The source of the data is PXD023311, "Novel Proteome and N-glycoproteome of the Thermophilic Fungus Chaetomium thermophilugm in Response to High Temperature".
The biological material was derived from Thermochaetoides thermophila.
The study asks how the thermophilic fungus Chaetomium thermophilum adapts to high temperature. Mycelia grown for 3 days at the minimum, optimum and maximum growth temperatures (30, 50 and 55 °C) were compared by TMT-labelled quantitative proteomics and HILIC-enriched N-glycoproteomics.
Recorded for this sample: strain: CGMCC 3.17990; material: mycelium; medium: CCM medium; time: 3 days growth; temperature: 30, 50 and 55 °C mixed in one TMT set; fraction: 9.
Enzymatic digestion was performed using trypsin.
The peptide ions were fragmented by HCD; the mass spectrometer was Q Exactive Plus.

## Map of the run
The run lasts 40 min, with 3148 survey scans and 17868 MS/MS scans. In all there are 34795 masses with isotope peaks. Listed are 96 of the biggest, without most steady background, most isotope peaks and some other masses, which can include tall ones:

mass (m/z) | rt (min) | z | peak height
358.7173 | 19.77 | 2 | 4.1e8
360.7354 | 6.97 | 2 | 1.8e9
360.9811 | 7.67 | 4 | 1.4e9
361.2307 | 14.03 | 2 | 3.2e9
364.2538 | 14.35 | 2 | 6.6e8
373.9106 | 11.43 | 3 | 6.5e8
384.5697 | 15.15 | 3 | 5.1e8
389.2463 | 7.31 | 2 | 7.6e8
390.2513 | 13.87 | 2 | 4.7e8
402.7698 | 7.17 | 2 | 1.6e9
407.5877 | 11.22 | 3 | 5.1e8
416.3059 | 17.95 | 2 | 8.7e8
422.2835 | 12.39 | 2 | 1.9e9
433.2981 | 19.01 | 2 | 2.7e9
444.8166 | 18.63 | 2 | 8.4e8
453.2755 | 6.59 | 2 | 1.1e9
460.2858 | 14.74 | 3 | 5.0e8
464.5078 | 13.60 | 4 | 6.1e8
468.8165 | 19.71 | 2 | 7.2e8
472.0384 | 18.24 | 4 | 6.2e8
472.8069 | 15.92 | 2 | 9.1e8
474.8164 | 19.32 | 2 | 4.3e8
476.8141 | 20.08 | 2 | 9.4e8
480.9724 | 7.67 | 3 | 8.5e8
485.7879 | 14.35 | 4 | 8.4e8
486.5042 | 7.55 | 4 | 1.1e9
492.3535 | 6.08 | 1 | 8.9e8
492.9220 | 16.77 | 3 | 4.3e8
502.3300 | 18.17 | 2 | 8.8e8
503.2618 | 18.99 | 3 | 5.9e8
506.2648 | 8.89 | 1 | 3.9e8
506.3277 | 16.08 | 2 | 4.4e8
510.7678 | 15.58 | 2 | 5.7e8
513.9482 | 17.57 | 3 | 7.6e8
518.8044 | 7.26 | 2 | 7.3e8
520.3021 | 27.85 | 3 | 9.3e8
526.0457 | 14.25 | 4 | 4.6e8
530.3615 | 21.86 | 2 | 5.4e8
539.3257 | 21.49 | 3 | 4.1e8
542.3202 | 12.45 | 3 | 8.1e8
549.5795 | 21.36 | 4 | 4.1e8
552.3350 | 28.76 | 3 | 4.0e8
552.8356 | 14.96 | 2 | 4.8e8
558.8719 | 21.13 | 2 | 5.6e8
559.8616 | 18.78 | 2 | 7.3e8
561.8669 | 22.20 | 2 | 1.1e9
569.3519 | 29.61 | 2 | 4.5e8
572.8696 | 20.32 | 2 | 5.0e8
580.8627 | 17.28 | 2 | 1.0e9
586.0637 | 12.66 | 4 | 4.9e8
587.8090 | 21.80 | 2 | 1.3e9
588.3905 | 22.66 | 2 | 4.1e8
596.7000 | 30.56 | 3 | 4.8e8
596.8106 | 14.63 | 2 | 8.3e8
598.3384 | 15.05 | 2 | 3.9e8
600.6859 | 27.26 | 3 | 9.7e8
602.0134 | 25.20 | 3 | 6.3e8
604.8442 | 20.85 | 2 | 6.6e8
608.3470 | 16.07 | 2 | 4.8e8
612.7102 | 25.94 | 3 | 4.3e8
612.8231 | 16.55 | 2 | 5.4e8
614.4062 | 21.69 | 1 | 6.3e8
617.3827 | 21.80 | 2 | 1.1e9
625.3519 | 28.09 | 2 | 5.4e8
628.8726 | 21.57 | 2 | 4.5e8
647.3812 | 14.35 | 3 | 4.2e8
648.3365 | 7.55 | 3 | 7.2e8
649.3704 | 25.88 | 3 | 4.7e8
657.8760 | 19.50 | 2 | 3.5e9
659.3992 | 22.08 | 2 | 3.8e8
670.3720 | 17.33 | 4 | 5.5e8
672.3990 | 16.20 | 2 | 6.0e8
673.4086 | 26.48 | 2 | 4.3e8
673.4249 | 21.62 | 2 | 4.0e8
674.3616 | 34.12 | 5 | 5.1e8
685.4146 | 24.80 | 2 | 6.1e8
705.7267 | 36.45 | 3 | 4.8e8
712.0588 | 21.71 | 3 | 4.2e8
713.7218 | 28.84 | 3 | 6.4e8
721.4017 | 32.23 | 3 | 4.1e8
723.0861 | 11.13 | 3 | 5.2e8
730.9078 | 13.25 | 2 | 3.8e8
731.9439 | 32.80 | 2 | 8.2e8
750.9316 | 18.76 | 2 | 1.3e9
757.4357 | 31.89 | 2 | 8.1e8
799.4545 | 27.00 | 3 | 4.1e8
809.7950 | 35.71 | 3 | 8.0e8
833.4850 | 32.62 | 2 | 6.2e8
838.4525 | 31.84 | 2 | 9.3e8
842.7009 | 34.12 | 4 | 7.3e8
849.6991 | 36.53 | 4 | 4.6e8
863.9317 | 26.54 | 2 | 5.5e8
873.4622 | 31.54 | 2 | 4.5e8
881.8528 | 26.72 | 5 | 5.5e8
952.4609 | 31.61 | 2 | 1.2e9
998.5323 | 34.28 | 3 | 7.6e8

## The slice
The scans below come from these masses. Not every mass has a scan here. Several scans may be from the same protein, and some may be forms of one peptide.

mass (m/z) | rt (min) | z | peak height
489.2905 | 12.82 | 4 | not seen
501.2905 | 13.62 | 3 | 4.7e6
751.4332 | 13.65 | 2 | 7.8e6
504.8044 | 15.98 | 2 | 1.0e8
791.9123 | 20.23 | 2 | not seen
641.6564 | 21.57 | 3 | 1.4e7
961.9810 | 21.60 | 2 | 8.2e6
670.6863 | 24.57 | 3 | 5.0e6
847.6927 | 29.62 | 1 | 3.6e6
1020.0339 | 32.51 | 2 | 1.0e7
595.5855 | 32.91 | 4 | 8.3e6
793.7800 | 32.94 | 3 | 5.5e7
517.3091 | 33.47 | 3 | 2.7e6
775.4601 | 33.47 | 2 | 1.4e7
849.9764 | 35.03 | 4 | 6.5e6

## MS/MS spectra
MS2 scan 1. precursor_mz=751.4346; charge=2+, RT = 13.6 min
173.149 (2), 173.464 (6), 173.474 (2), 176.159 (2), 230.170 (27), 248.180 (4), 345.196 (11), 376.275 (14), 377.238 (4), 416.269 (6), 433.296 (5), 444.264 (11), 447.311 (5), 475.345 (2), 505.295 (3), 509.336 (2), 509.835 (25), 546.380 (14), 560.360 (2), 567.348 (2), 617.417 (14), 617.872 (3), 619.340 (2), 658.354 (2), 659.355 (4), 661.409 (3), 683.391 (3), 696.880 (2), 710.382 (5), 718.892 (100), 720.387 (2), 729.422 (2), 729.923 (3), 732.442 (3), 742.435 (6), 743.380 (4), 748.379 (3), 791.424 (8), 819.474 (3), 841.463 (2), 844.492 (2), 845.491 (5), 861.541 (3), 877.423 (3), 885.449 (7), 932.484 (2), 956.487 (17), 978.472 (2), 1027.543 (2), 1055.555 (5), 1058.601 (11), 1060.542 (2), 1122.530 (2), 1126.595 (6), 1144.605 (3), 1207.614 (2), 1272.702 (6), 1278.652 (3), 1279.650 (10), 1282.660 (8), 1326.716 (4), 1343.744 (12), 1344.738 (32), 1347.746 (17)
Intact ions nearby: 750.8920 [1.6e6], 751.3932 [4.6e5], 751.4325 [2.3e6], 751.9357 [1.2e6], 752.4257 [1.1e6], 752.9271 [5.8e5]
Explained peaks: {"intact tag": 230.170, "b8+": 956.487, "y1+": 376.275, "y3+": 546.380, "y4+": 617.417, "y9+": 1058.601, "b2+": 444.264, "b1+": 345.196, "b7+": 885.449, "parent-H2O++": 742.435, "b10+": 1126.595, "a2+": 416.269, "b5+": 683.391, "y6+": 819.474, "y5+": 732.442, "y2+": 475.345}
Leading candidate: [+229.1629]-DVPAASDAAVK[+229.1629] (very high)
Protein: Cytochrome b-c1 complex subunit 2, mitochondrial (CTHT_0007240, G0RYM7, Chaetomium thermophilum)

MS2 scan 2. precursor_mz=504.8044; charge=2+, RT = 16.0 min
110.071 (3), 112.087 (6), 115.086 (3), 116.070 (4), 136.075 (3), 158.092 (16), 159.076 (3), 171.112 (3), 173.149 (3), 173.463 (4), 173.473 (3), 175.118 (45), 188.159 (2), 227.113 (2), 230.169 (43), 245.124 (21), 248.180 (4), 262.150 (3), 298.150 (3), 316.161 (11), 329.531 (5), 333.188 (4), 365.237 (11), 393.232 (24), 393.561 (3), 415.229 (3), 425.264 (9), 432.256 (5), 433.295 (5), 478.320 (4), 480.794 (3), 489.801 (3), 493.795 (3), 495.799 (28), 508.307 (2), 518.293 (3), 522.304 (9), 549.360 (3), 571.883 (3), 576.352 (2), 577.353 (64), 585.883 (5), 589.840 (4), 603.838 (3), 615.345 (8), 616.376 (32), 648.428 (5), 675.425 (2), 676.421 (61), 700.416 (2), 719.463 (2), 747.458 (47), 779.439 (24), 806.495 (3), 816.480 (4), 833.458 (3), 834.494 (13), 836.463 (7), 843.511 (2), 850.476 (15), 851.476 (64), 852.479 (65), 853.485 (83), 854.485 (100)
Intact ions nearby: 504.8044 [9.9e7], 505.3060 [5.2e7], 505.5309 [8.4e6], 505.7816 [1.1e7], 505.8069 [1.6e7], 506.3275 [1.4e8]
Explained peaks: {"b3+": 577.353, "b4+": 676.421, "b5+": 747.458, "y1+": 175.118, "intact tag": 230.169, "y6+": 616.376, "parent-H2O++": 495.799, "b1+": 393.232, "y2-NH3+": 245.124, "y1-NH3+": 158.092, "b6+": 834.494, "y3-NH3+": 316.161, "a1+": 365.237, "immonium R-NH3": 112.087, "a4+": 648.428, "y4+": 432.256, "a2+": 478.320, "b6-H2O+": 816.480, "y3+": 333.188, "a6+": 806.495, "y2+": 262.150, "a3+": 549.360, "immonium Y": 136.075, "y4-NH3+": 415.229, "internal AV": 171.112, "internal AS": 159.076, "a5+": 719.463}
Leading candidate: [+229.1629]-YLAVASR (high)
Protein: Cytochrome b-c1 complex subunit 2, mitochondrial (CTHT_0007240, G0RYM7, Chaetomium thermophilum)

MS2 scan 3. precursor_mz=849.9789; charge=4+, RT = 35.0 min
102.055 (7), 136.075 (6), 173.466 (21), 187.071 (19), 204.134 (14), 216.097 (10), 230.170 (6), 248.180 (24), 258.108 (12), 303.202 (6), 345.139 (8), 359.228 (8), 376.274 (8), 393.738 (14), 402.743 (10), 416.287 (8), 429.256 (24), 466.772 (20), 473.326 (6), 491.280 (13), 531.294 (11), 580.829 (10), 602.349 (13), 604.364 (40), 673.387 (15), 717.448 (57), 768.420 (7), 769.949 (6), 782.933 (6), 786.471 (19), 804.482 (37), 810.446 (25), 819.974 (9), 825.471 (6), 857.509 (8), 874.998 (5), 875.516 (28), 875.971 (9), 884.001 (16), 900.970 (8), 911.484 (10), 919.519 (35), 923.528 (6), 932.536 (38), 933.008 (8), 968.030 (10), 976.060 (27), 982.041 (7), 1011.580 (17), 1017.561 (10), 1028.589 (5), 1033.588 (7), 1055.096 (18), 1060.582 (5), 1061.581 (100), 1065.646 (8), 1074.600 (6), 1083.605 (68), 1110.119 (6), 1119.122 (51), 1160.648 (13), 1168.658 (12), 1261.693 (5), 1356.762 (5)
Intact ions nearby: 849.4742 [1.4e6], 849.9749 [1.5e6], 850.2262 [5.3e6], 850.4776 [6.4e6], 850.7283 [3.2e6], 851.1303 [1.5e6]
Explained peaks: {"b8+": 1061.581, "y19++": 1083.605, "b4+": 717.448, "y20++": 1119.122, "b3+": 604.364, "b7+": 932.536, "b5+": 804.482, "y15++": 919.519, "b6+": 875.516, "y16++": 976.060, "b5-H2O+": 786.471, "internal GE": 187.071, "y18++": 1055.096, "y17++": 1011.580, "y14++": 884.001, "b9+": 1160.648, "b2+": 491.280, "y21++": 1168.658, "internal AGE": 258.108, "internal SQ": 216.097, "y13++": 819.974, "y1+": 376.274, "b6-H2O+": 857.509, "internal SAGE": 345.139, "immonium E": 102.055, "a8+": 1033.588, "intact tag": 230.170, "y19-H2O++": 1074.600, "y20-H2O++": 1110.119, "y23++": 1261.693, "y14-H2O++": 874.998}
Leading candidate: [+229.1629]-FNLLSAGEVAGSALAQTGSQLIH[+57.0215]AGELVK[+229.1629] (low) or [+229.1629]-FNLLSAGEVAGSALAQTGSQLIHAGE[+57.0215]LVK[+229.1629] (very low)
Localization is not certain.
Protein: Cytochrome b-c1 complex subunit 2, mitochondrial (CTHT_0007240, G0RYM7, Chaetomium thermophilum), if the peptide is right

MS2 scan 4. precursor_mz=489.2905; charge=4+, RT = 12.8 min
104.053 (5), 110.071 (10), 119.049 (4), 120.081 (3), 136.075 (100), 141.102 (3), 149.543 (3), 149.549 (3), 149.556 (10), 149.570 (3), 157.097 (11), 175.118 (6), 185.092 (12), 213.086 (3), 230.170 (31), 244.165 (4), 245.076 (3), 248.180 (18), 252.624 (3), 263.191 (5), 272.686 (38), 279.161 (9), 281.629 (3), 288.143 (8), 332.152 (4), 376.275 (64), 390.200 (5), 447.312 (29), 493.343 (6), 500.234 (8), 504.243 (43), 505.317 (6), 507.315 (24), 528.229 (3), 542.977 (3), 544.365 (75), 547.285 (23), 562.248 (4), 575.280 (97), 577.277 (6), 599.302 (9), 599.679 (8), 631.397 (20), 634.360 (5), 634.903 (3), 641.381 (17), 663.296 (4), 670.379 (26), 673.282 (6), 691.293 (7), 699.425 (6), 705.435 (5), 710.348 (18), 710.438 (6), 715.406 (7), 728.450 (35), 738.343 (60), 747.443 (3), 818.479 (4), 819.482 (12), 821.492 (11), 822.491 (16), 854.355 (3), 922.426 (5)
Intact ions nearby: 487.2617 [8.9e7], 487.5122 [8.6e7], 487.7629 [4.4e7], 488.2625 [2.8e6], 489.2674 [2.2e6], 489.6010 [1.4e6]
Explained peaks: none made
Leading candidate: unassigned

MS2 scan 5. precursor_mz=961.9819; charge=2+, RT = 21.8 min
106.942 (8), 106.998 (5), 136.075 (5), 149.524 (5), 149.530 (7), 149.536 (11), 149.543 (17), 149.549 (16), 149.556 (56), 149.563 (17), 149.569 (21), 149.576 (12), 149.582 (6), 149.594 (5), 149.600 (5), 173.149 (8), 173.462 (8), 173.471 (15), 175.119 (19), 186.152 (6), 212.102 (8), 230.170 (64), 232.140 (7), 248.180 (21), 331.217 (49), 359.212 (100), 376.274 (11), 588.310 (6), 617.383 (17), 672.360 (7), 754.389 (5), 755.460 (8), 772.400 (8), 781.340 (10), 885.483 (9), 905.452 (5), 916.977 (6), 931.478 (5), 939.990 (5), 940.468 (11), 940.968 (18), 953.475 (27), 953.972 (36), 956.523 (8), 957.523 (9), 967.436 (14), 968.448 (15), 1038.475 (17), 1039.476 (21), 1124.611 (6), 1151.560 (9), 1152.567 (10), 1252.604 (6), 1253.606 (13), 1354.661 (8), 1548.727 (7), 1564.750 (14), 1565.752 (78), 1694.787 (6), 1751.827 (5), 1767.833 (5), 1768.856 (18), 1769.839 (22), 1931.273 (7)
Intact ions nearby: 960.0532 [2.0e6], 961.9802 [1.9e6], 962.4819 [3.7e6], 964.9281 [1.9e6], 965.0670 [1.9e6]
Explained peaks: {"b1+": 359.212, "intact tag": 230.170, "a1+": 331.217, "parent-NH3++ M+1": 953.972, "parent-NH3++": 953.475, "y9+ M+1": 1039.476, "y1+": 175.119, "y9+": 1038.475, "y8+ M+1": 968.448, "y14+": 1564.750, "y8+": 967.436, "y6+": 781.340, "y10+ M+1": 1152.567, "b6+": 885.483, "y10+": 1151.560, "b7+ M+1": 957.523, "b7+": 956.523, "b5+": 772.400, "b9-H2O+": 1124.611, "y11+": 1252.604, "b5-H2O+": 754.389}
Leading candidate: [+229.1629]-EPNTTLASVANC[+57.0215]NFR (very high)
Protein: WSC domain-containing protein (CTHT_0037010, G0S7P0, Chaetomium thermophilum)

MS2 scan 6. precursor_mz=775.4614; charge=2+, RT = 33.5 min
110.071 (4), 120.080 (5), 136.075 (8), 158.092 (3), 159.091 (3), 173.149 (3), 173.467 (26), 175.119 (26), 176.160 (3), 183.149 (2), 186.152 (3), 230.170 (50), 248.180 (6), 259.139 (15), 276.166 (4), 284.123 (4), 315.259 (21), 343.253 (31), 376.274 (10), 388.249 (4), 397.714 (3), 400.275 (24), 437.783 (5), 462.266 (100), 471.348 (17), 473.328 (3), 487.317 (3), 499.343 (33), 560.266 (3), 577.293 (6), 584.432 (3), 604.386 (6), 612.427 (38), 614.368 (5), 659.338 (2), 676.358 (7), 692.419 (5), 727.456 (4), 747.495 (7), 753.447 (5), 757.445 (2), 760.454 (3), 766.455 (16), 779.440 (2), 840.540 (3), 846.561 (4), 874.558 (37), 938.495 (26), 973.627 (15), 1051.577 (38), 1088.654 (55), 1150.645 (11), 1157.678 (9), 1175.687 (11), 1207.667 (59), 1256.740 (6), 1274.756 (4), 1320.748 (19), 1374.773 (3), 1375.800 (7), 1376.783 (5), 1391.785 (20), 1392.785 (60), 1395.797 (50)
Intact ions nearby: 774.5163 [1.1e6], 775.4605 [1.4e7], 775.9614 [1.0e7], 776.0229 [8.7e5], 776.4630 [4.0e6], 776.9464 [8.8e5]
Explained peaks: {"y4+": 462.266, "y11+": 1207.667, "b8+": 1088.654, "intact tag": 230.170, "y9+": 1051.577, "b4+": 612.427, "b6+": 874.558, "b3+": 499.343, "b1+": 343.253, "y1+": 175.119, "y8+": 938.495, "b2+": 400.275, "a1+": 315.259, "a3+": 471.348, "parent-H2O++": 766.455, "y2-NH3+": 259.139, "b7+": 973.627, "y10+": 1150.645, "b9+": 1175.687, "b9-H2O+": 1157.678, "immonium Y": 136.075, "y6+": 676.358, "b11+": 1375.800, "b10-H2O+": 1256.740, "y5+": 577.293, "y2+": 276.166, "a6+": 846.561, "b10+": 1274.756, "a4+": 584.432, "y5-NH3+": 560.266, "y1-NH3+": 158.092, "y6-NH3+": 659.338}
Leading candidate: [+229.1629]-LGVLYVVDSVTR (very high)
Protein: RNA binding protein (CTHT_0008540, G0S030, Chaetomium thermophilum)

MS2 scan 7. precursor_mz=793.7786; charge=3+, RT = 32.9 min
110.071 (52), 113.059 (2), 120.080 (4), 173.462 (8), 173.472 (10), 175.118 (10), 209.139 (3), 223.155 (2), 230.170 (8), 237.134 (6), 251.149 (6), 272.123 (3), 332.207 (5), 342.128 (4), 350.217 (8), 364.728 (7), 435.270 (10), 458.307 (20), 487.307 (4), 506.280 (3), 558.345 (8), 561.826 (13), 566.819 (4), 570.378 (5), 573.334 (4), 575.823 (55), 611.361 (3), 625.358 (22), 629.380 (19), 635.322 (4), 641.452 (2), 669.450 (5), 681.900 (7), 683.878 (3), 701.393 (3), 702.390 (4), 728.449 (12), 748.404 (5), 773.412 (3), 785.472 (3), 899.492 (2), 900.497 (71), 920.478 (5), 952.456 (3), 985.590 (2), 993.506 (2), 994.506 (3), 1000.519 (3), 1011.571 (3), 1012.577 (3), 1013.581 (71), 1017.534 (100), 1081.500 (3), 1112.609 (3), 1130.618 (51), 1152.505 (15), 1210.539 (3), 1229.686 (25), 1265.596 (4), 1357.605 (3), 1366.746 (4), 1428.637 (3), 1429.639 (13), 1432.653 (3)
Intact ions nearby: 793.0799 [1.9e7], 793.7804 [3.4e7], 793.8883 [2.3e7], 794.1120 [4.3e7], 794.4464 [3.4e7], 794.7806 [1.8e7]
Explained peaks: {"y9+": 1017.534, "b9+": 1013.581, "b8+": 900.497, "b10++": 575.823, "immonium H": 110.071, "y10+": 1130.618, "y11+": 1229.686, "b11++": 625.358, "y4+": 458.307, "b5+": 629.380, "b6+": 728.449, "y1+": 175.118, "internal LHV": 350.217, "b4+": 558.345, "intact tag": 230.170, "b12++": 681.900, "internal LH": 251.149, "internal HV": 237.134, "y8+": 920.478, "immonium F": 120.080, "b3+": 487.307, "y12+": 1366.746, "b10-H2O++": 566.819, "y5+": 573.334, "internal HV-CO": 209.139, "b7+": 785.472, "y10-H2O+": 1112.609, "y7+": 773.412, "internal VGD": 272.123, "y12++": 683.878, "a9+": 985.590, "internal LH-CO": 223.155}
Leading candidate: [+229.1629]-ASVAAVGDLHVLPFAEDLGLR (very high)
Protein: Cytochrome b-c1 complex subunit 2, mitochondrial (CTHT_0007240, G0RYM7, Chaetomium thermophilum)

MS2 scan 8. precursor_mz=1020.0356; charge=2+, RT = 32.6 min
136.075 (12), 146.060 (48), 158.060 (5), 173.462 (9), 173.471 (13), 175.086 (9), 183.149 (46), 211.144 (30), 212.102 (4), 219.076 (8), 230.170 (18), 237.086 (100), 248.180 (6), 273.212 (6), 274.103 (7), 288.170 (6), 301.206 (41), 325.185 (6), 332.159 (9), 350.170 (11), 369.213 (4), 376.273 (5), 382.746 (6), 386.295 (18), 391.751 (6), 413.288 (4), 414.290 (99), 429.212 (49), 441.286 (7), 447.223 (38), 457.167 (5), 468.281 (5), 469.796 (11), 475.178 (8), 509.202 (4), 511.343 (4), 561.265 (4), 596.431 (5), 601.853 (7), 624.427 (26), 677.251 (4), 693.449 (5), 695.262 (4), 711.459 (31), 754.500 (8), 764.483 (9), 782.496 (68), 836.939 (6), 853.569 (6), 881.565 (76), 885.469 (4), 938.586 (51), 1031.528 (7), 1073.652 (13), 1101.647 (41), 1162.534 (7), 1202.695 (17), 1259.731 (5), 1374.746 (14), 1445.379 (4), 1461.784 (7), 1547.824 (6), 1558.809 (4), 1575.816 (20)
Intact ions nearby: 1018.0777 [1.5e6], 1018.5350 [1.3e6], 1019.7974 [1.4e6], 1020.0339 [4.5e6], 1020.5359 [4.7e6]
Explained peaks: none made
Leading candidate: not identified

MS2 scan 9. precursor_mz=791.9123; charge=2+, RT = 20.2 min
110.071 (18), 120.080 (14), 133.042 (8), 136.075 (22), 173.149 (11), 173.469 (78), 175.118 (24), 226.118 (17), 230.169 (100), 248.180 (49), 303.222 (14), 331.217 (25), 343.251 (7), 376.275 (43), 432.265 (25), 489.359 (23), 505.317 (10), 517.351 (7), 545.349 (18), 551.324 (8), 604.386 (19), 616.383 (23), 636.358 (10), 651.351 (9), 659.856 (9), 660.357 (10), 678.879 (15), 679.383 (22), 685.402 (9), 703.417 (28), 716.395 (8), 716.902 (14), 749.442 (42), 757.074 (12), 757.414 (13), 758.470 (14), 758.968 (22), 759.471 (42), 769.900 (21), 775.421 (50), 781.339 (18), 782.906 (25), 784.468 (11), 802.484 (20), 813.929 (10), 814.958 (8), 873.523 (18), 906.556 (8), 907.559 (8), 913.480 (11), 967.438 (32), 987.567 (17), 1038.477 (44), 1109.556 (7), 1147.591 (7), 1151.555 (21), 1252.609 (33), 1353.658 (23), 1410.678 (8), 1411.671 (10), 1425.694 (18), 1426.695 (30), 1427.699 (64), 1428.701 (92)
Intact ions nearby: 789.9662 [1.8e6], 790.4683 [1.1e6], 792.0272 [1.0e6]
Against scan 5, this peptide measures about 340.14 Da lighter. Shared peaks include that scan's y1+, y6+, y8+, y9+, y10+ and y11+. Shifted by that mass: scan 5's b5+ to 432.265 (b2+ here), b6+ to 545.349 (b3+ here), b7+ to 616.383 (b4+ here).
Explained peaks: {"intact tag": 230.169, "y9+": 1038.477, "y11+": 1252.609, "y8+": 967.438, "b5+": 703.417, "parent-H2O++": 782.906, "b1+": 331.217, "b2+": 432.265, "y1+": 175.118, "b4+": 616.383, "y10+": 1151.555, "b6+": 802.484, "b3+": 545.349, "b7+": 873.523, "y6+": 781.339, "b8+": 987.567, "a1+": 303.222, "immonium F": 120.080, "b6-H2O+": 784.468, "b5-H2O+": 685.402, "immonium C(cam)": 133.042, "a3+": 517.351, "b9+": 1147.591}
Leading candidate: [+229.1629]-TTLASVANC[+57.0215]NFR (very high)
Protein: WSC domain-containing protein (CTHT_0037010, G0S7P0, Chaetomium thermophilum)

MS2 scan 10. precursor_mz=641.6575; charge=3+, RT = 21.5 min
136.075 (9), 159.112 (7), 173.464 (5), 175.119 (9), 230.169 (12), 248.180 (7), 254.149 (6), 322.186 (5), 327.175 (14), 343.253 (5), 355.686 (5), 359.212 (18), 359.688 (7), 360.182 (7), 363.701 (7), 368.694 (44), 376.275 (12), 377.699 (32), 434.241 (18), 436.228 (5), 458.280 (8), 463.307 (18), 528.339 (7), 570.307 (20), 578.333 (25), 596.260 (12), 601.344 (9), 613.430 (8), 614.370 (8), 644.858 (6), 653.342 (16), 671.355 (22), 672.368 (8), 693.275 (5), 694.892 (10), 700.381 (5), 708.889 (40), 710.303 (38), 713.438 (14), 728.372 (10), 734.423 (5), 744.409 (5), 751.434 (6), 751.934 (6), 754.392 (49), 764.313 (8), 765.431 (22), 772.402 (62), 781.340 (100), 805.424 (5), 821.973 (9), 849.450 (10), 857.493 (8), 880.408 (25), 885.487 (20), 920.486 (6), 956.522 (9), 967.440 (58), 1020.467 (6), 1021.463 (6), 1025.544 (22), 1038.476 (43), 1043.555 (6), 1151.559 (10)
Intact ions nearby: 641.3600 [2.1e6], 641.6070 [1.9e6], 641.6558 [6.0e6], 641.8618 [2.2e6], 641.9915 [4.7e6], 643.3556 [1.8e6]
Same neutral mass as scan 5, at another charge and at about the same time. Recurring here: that scan's b5+, b6+, b7+, y1+, y6+, y8+, y9+ and y10+.
Explained peaks: {"y6+": 781.340, "b5+": 772.402, "y8+": 967.440, "b5-H2O+": 754.392, "y9+": 1038.476, "y5+": 710.303, "y7+": 880.408, "b8-H2O+": 1025.544, "b4+": 671.355, "b3+": 570.307, "b6+": 885.487, "b1+": 359.212, "b4-H2O+": 653.342, "y4+": 596.260, "intact tag": 230.169, "y10+": 1151.559, "b7+": 956.522, "y1+": 175.119, "y6-NH3+": 764.313, "a6+": 857.493, "b8+": 1043.555, "y9-H2O+ M+1": 1021.463, "y9-H2O+": 1020.467, "y5-NH3+": 693.275, "a5+": 744.409, "y2+": 322.186, "y3+": 436.228}
Leading candidate: [+229.1629]-EPNTTLASVANC[+57.0215]NFR (very high)
Protein: WSC domain-containing protein (CTHT_0037010, G0S7P0, Chaetomium thermophilum)

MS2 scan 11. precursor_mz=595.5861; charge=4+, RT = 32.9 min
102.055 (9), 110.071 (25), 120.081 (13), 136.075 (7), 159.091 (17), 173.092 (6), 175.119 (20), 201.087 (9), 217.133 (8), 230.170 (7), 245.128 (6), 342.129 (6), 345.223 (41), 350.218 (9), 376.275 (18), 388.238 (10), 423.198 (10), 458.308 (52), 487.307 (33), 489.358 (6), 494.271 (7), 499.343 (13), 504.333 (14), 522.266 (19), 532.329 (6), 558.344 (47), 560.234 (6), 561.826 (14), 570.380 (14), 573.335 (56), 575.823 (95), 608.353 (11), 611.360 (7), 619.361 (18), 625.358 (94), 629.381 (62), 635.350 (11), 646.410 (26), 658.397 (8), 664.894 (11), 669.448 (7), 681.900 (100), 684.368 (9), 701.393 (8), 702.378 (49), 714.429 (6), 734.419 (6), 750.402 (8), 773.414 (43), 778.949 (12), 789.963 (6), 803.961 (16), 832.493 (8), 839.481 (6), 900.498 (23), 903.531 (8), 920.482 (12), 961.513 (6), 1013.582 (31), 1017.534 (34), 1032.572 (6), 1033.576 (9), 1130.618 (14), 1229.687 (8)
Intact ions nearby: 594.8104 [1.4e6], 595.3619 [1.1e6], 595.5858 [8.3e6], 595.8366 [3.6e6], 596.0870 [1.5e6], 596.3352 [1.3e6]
The same neutral mass as scan 7, in a different charge state and at about the same time. Recurring here: scan 7's y1+, y4+, y5+, y7+, y8+, y9+, y10+ and y11+.
Explained peaks: {"b12++": 681.900, "b10++": 575.823, "b11++": 625.358, "b5+": 629.381, "y5+": 573.335, "y4+": 458.308, "y6+": 702.378, "b4+": 558.344, "y7+": 773.414, "y3+": 345.223, "y9+": 1017.534, "b3+": 487.307, "b9+": 1013.582, "immonium H": 110.071, "b8+": 900.498, "y1+": 175.119, "b14++": 803.961, "y10+": 1130.618, "immonium F": 120.081, "y8+": 920.482, "internal GDLH": 423.198, "b2+": 388.238, "y6-H2O+": 684.368, "internal AE": 201.087, "internal LHV": 350.218, "immonium E": 102.055, "internal PF-CO": 217.133, "y11+": 1229.687, "intact tag": 230.170, "b15++": 839.481, "internal PFAED": 560.234, "internal PF": 245.128, "b17++": 961.513, "internal AE-CO": 173.092}
Leading candidate: [+229.1629]-ASVAAVGDLHVLPFAEDLGLR (very high)
Protein: Cytochrome b-c1 complex subunit 2, mitochondrial (CTHT_0007240, G0RYM7, Chaetomium thermophilum)
Probably co-isolated: [+229.1629]-GVLFWAEMDQK[+229.1629], charge 3, m/z 594.66; its peaks: y1+ 376.275, b3+ 499.343, y2+ 504.333, y3+ 619.361, b4+ 646.410, y4+ 750.402, b5+ 832.493, b6+ 903.531, b7+ 1032.572

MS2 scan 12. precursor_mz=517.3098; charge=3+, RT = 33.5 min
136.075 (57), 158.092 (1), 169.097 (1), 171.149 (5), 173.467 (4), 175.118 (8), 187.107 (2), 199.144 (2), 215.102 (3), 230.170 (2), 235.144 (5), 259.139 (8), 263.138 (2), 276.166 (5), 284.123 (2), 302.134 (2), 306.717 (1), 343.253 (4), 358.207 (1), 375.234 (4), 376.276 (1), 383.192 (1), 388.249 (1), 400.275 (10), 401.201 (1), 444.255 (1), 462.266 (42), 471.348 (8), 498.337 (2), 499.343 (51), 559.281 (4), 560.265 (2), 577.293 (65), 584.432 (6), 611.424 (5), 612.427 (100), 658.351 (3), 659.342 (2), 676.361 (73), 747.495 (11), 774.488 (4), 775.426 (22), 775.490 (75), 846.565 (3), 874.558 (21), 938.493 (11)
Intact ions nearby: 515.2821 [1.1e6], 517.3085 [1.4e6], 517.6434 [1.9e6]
The same neutral mass as scan 6, in a different charge state and at about the same time. Shared peaks include that scan's b4+, b6+, y1+, y2+, y4+, y5+, y6+ and y8+.
Explained peaks: {"b4+": 612.427, "b5+": 775.490, "y6+": 676.361, "y5+": 577.293, "immonium Y": 136.075, "b3+": 499.343, "y4+": 462.266, "y7+": 775.426, "b6+": 874.558, "y8+": 938.493, "a5+": 747.495, "b2+": 400.275, "a3+": 471.348, "y2-NH3+": 259.139, "y1+": 175.118, "a4+": 584.432, "internal YV-CO": 235.144, "internal VV-CO": 171.149, "y2+": 276.166, "y5-H2O+": 559.281, "y3+": 375.234, "b1+": 343.253, "y6-H2O+": 658.351, "internal VD": 215.102, "a6+": 846.565, "internal YV": 263.138, "internal VDS": 302.134, "internal VDS-H2O": 284.123, "internal SV": 187.107, "y5-NH3+": 560.265, "internal VV": 199.144, "intact tag": 230.170, "y4-H2O+": 444.255, "y3-NH3+": 358.207, "y1-NH3+": 158.092, "internal SV-H2O": 169.097, "internal VVDS": 401.201}
Leading candidate: [+229.1629]-LGVLYVVDSVTR (very high)
Protein: RNA binding protein (CTHT_0008540, G0S030, Chaetomium thermophilum)

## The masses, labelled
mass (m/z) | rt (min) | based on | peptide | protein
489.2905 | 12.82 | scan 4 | unknown | -
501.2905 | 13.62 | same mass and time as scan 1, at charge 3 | [+229.1629]-DVPAASDAAVK[+229.1629] | Cytochrome b-c1 complex subunit 2, mitochondrial (G0RYM7)
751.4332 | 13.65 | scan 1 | [+229.1629]-DVPAASDAAVK[+229.1629] | Cytochrome b-c1 complex subunit 2, mitochondrial (G0RYM7)
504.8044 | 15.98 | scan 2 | [+229.1629]-YLAVASR | Cytochrome b-c1 complex subunit 2, mitochondrial (G0RYM7)
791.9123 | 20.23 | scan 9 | [+229.1629]-TTLASVANC[+57.0215]NFR | WSC domain-containing protein (G0S7P0)
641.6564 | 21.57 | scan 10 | [+229.1629]-EPNTTLASVANC[+57.0215]NFR | WSC domain-containing protein (G0S7P0)
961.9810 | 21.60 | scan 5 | [+229.1629]-EPNTTLASVANC[+57.0215]NFR | WSC domain-containing protein (G0S7P0)
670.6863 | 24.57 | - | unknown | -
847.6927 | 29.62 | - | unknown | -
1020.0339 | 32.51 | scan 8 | unknown | -
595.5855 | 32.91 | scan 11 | [+229.1629]-ASVAAVGDLHVLPFAEDLGLR | Cytochrome b-c1 complex subunit 2, mitochondrial (G0RYM7)
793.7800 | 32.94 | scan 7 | [+229.1629]-ASVAAVGDLHVLPFAEDLGLR | Cytochrome b-c1 complex subunit 2, mitochondrial (G0RYM7)
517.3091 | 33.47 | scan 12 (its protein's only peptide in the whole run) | [+229.1629]-LGVLYVVDSVTR | RNA binding protein (G0S030) (rests on one peptide)
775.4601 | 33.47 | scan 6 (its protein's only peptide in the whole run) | [+229.1629]-LGVLYVVDSVTR | RNA binding protein (G0S030) (rests on one peptide)
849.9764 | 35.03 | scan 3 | [+229.1629]-FNLLSAGEVAGSALAQTGSQLIH[+57.0215]AGELVK[+229.1629] (uncertain) | Cytochrome b-c1 complex subunit 2, mitochondrial (G0RYM7), if the peptide is right

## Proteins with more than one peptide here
- Scans 1, 2, 7 and 11: 3 peptides of Cytochrome b-c1 complex subunit 2, mitochondrial (CTHT_0007240, G0RYM7, Chaetomium thermophilum). These scans cover residues 240-250, 434-454 and 491-497 of its 553 residues. Scan 3 may belong here too.
- Scans 5, 9 and 10: 2 peptides of WSC domain-containing protein (CTHT_0037010, G0S7P0, Chaetomium thermophilum). These scans cover residues 303-317 of its 350 residues.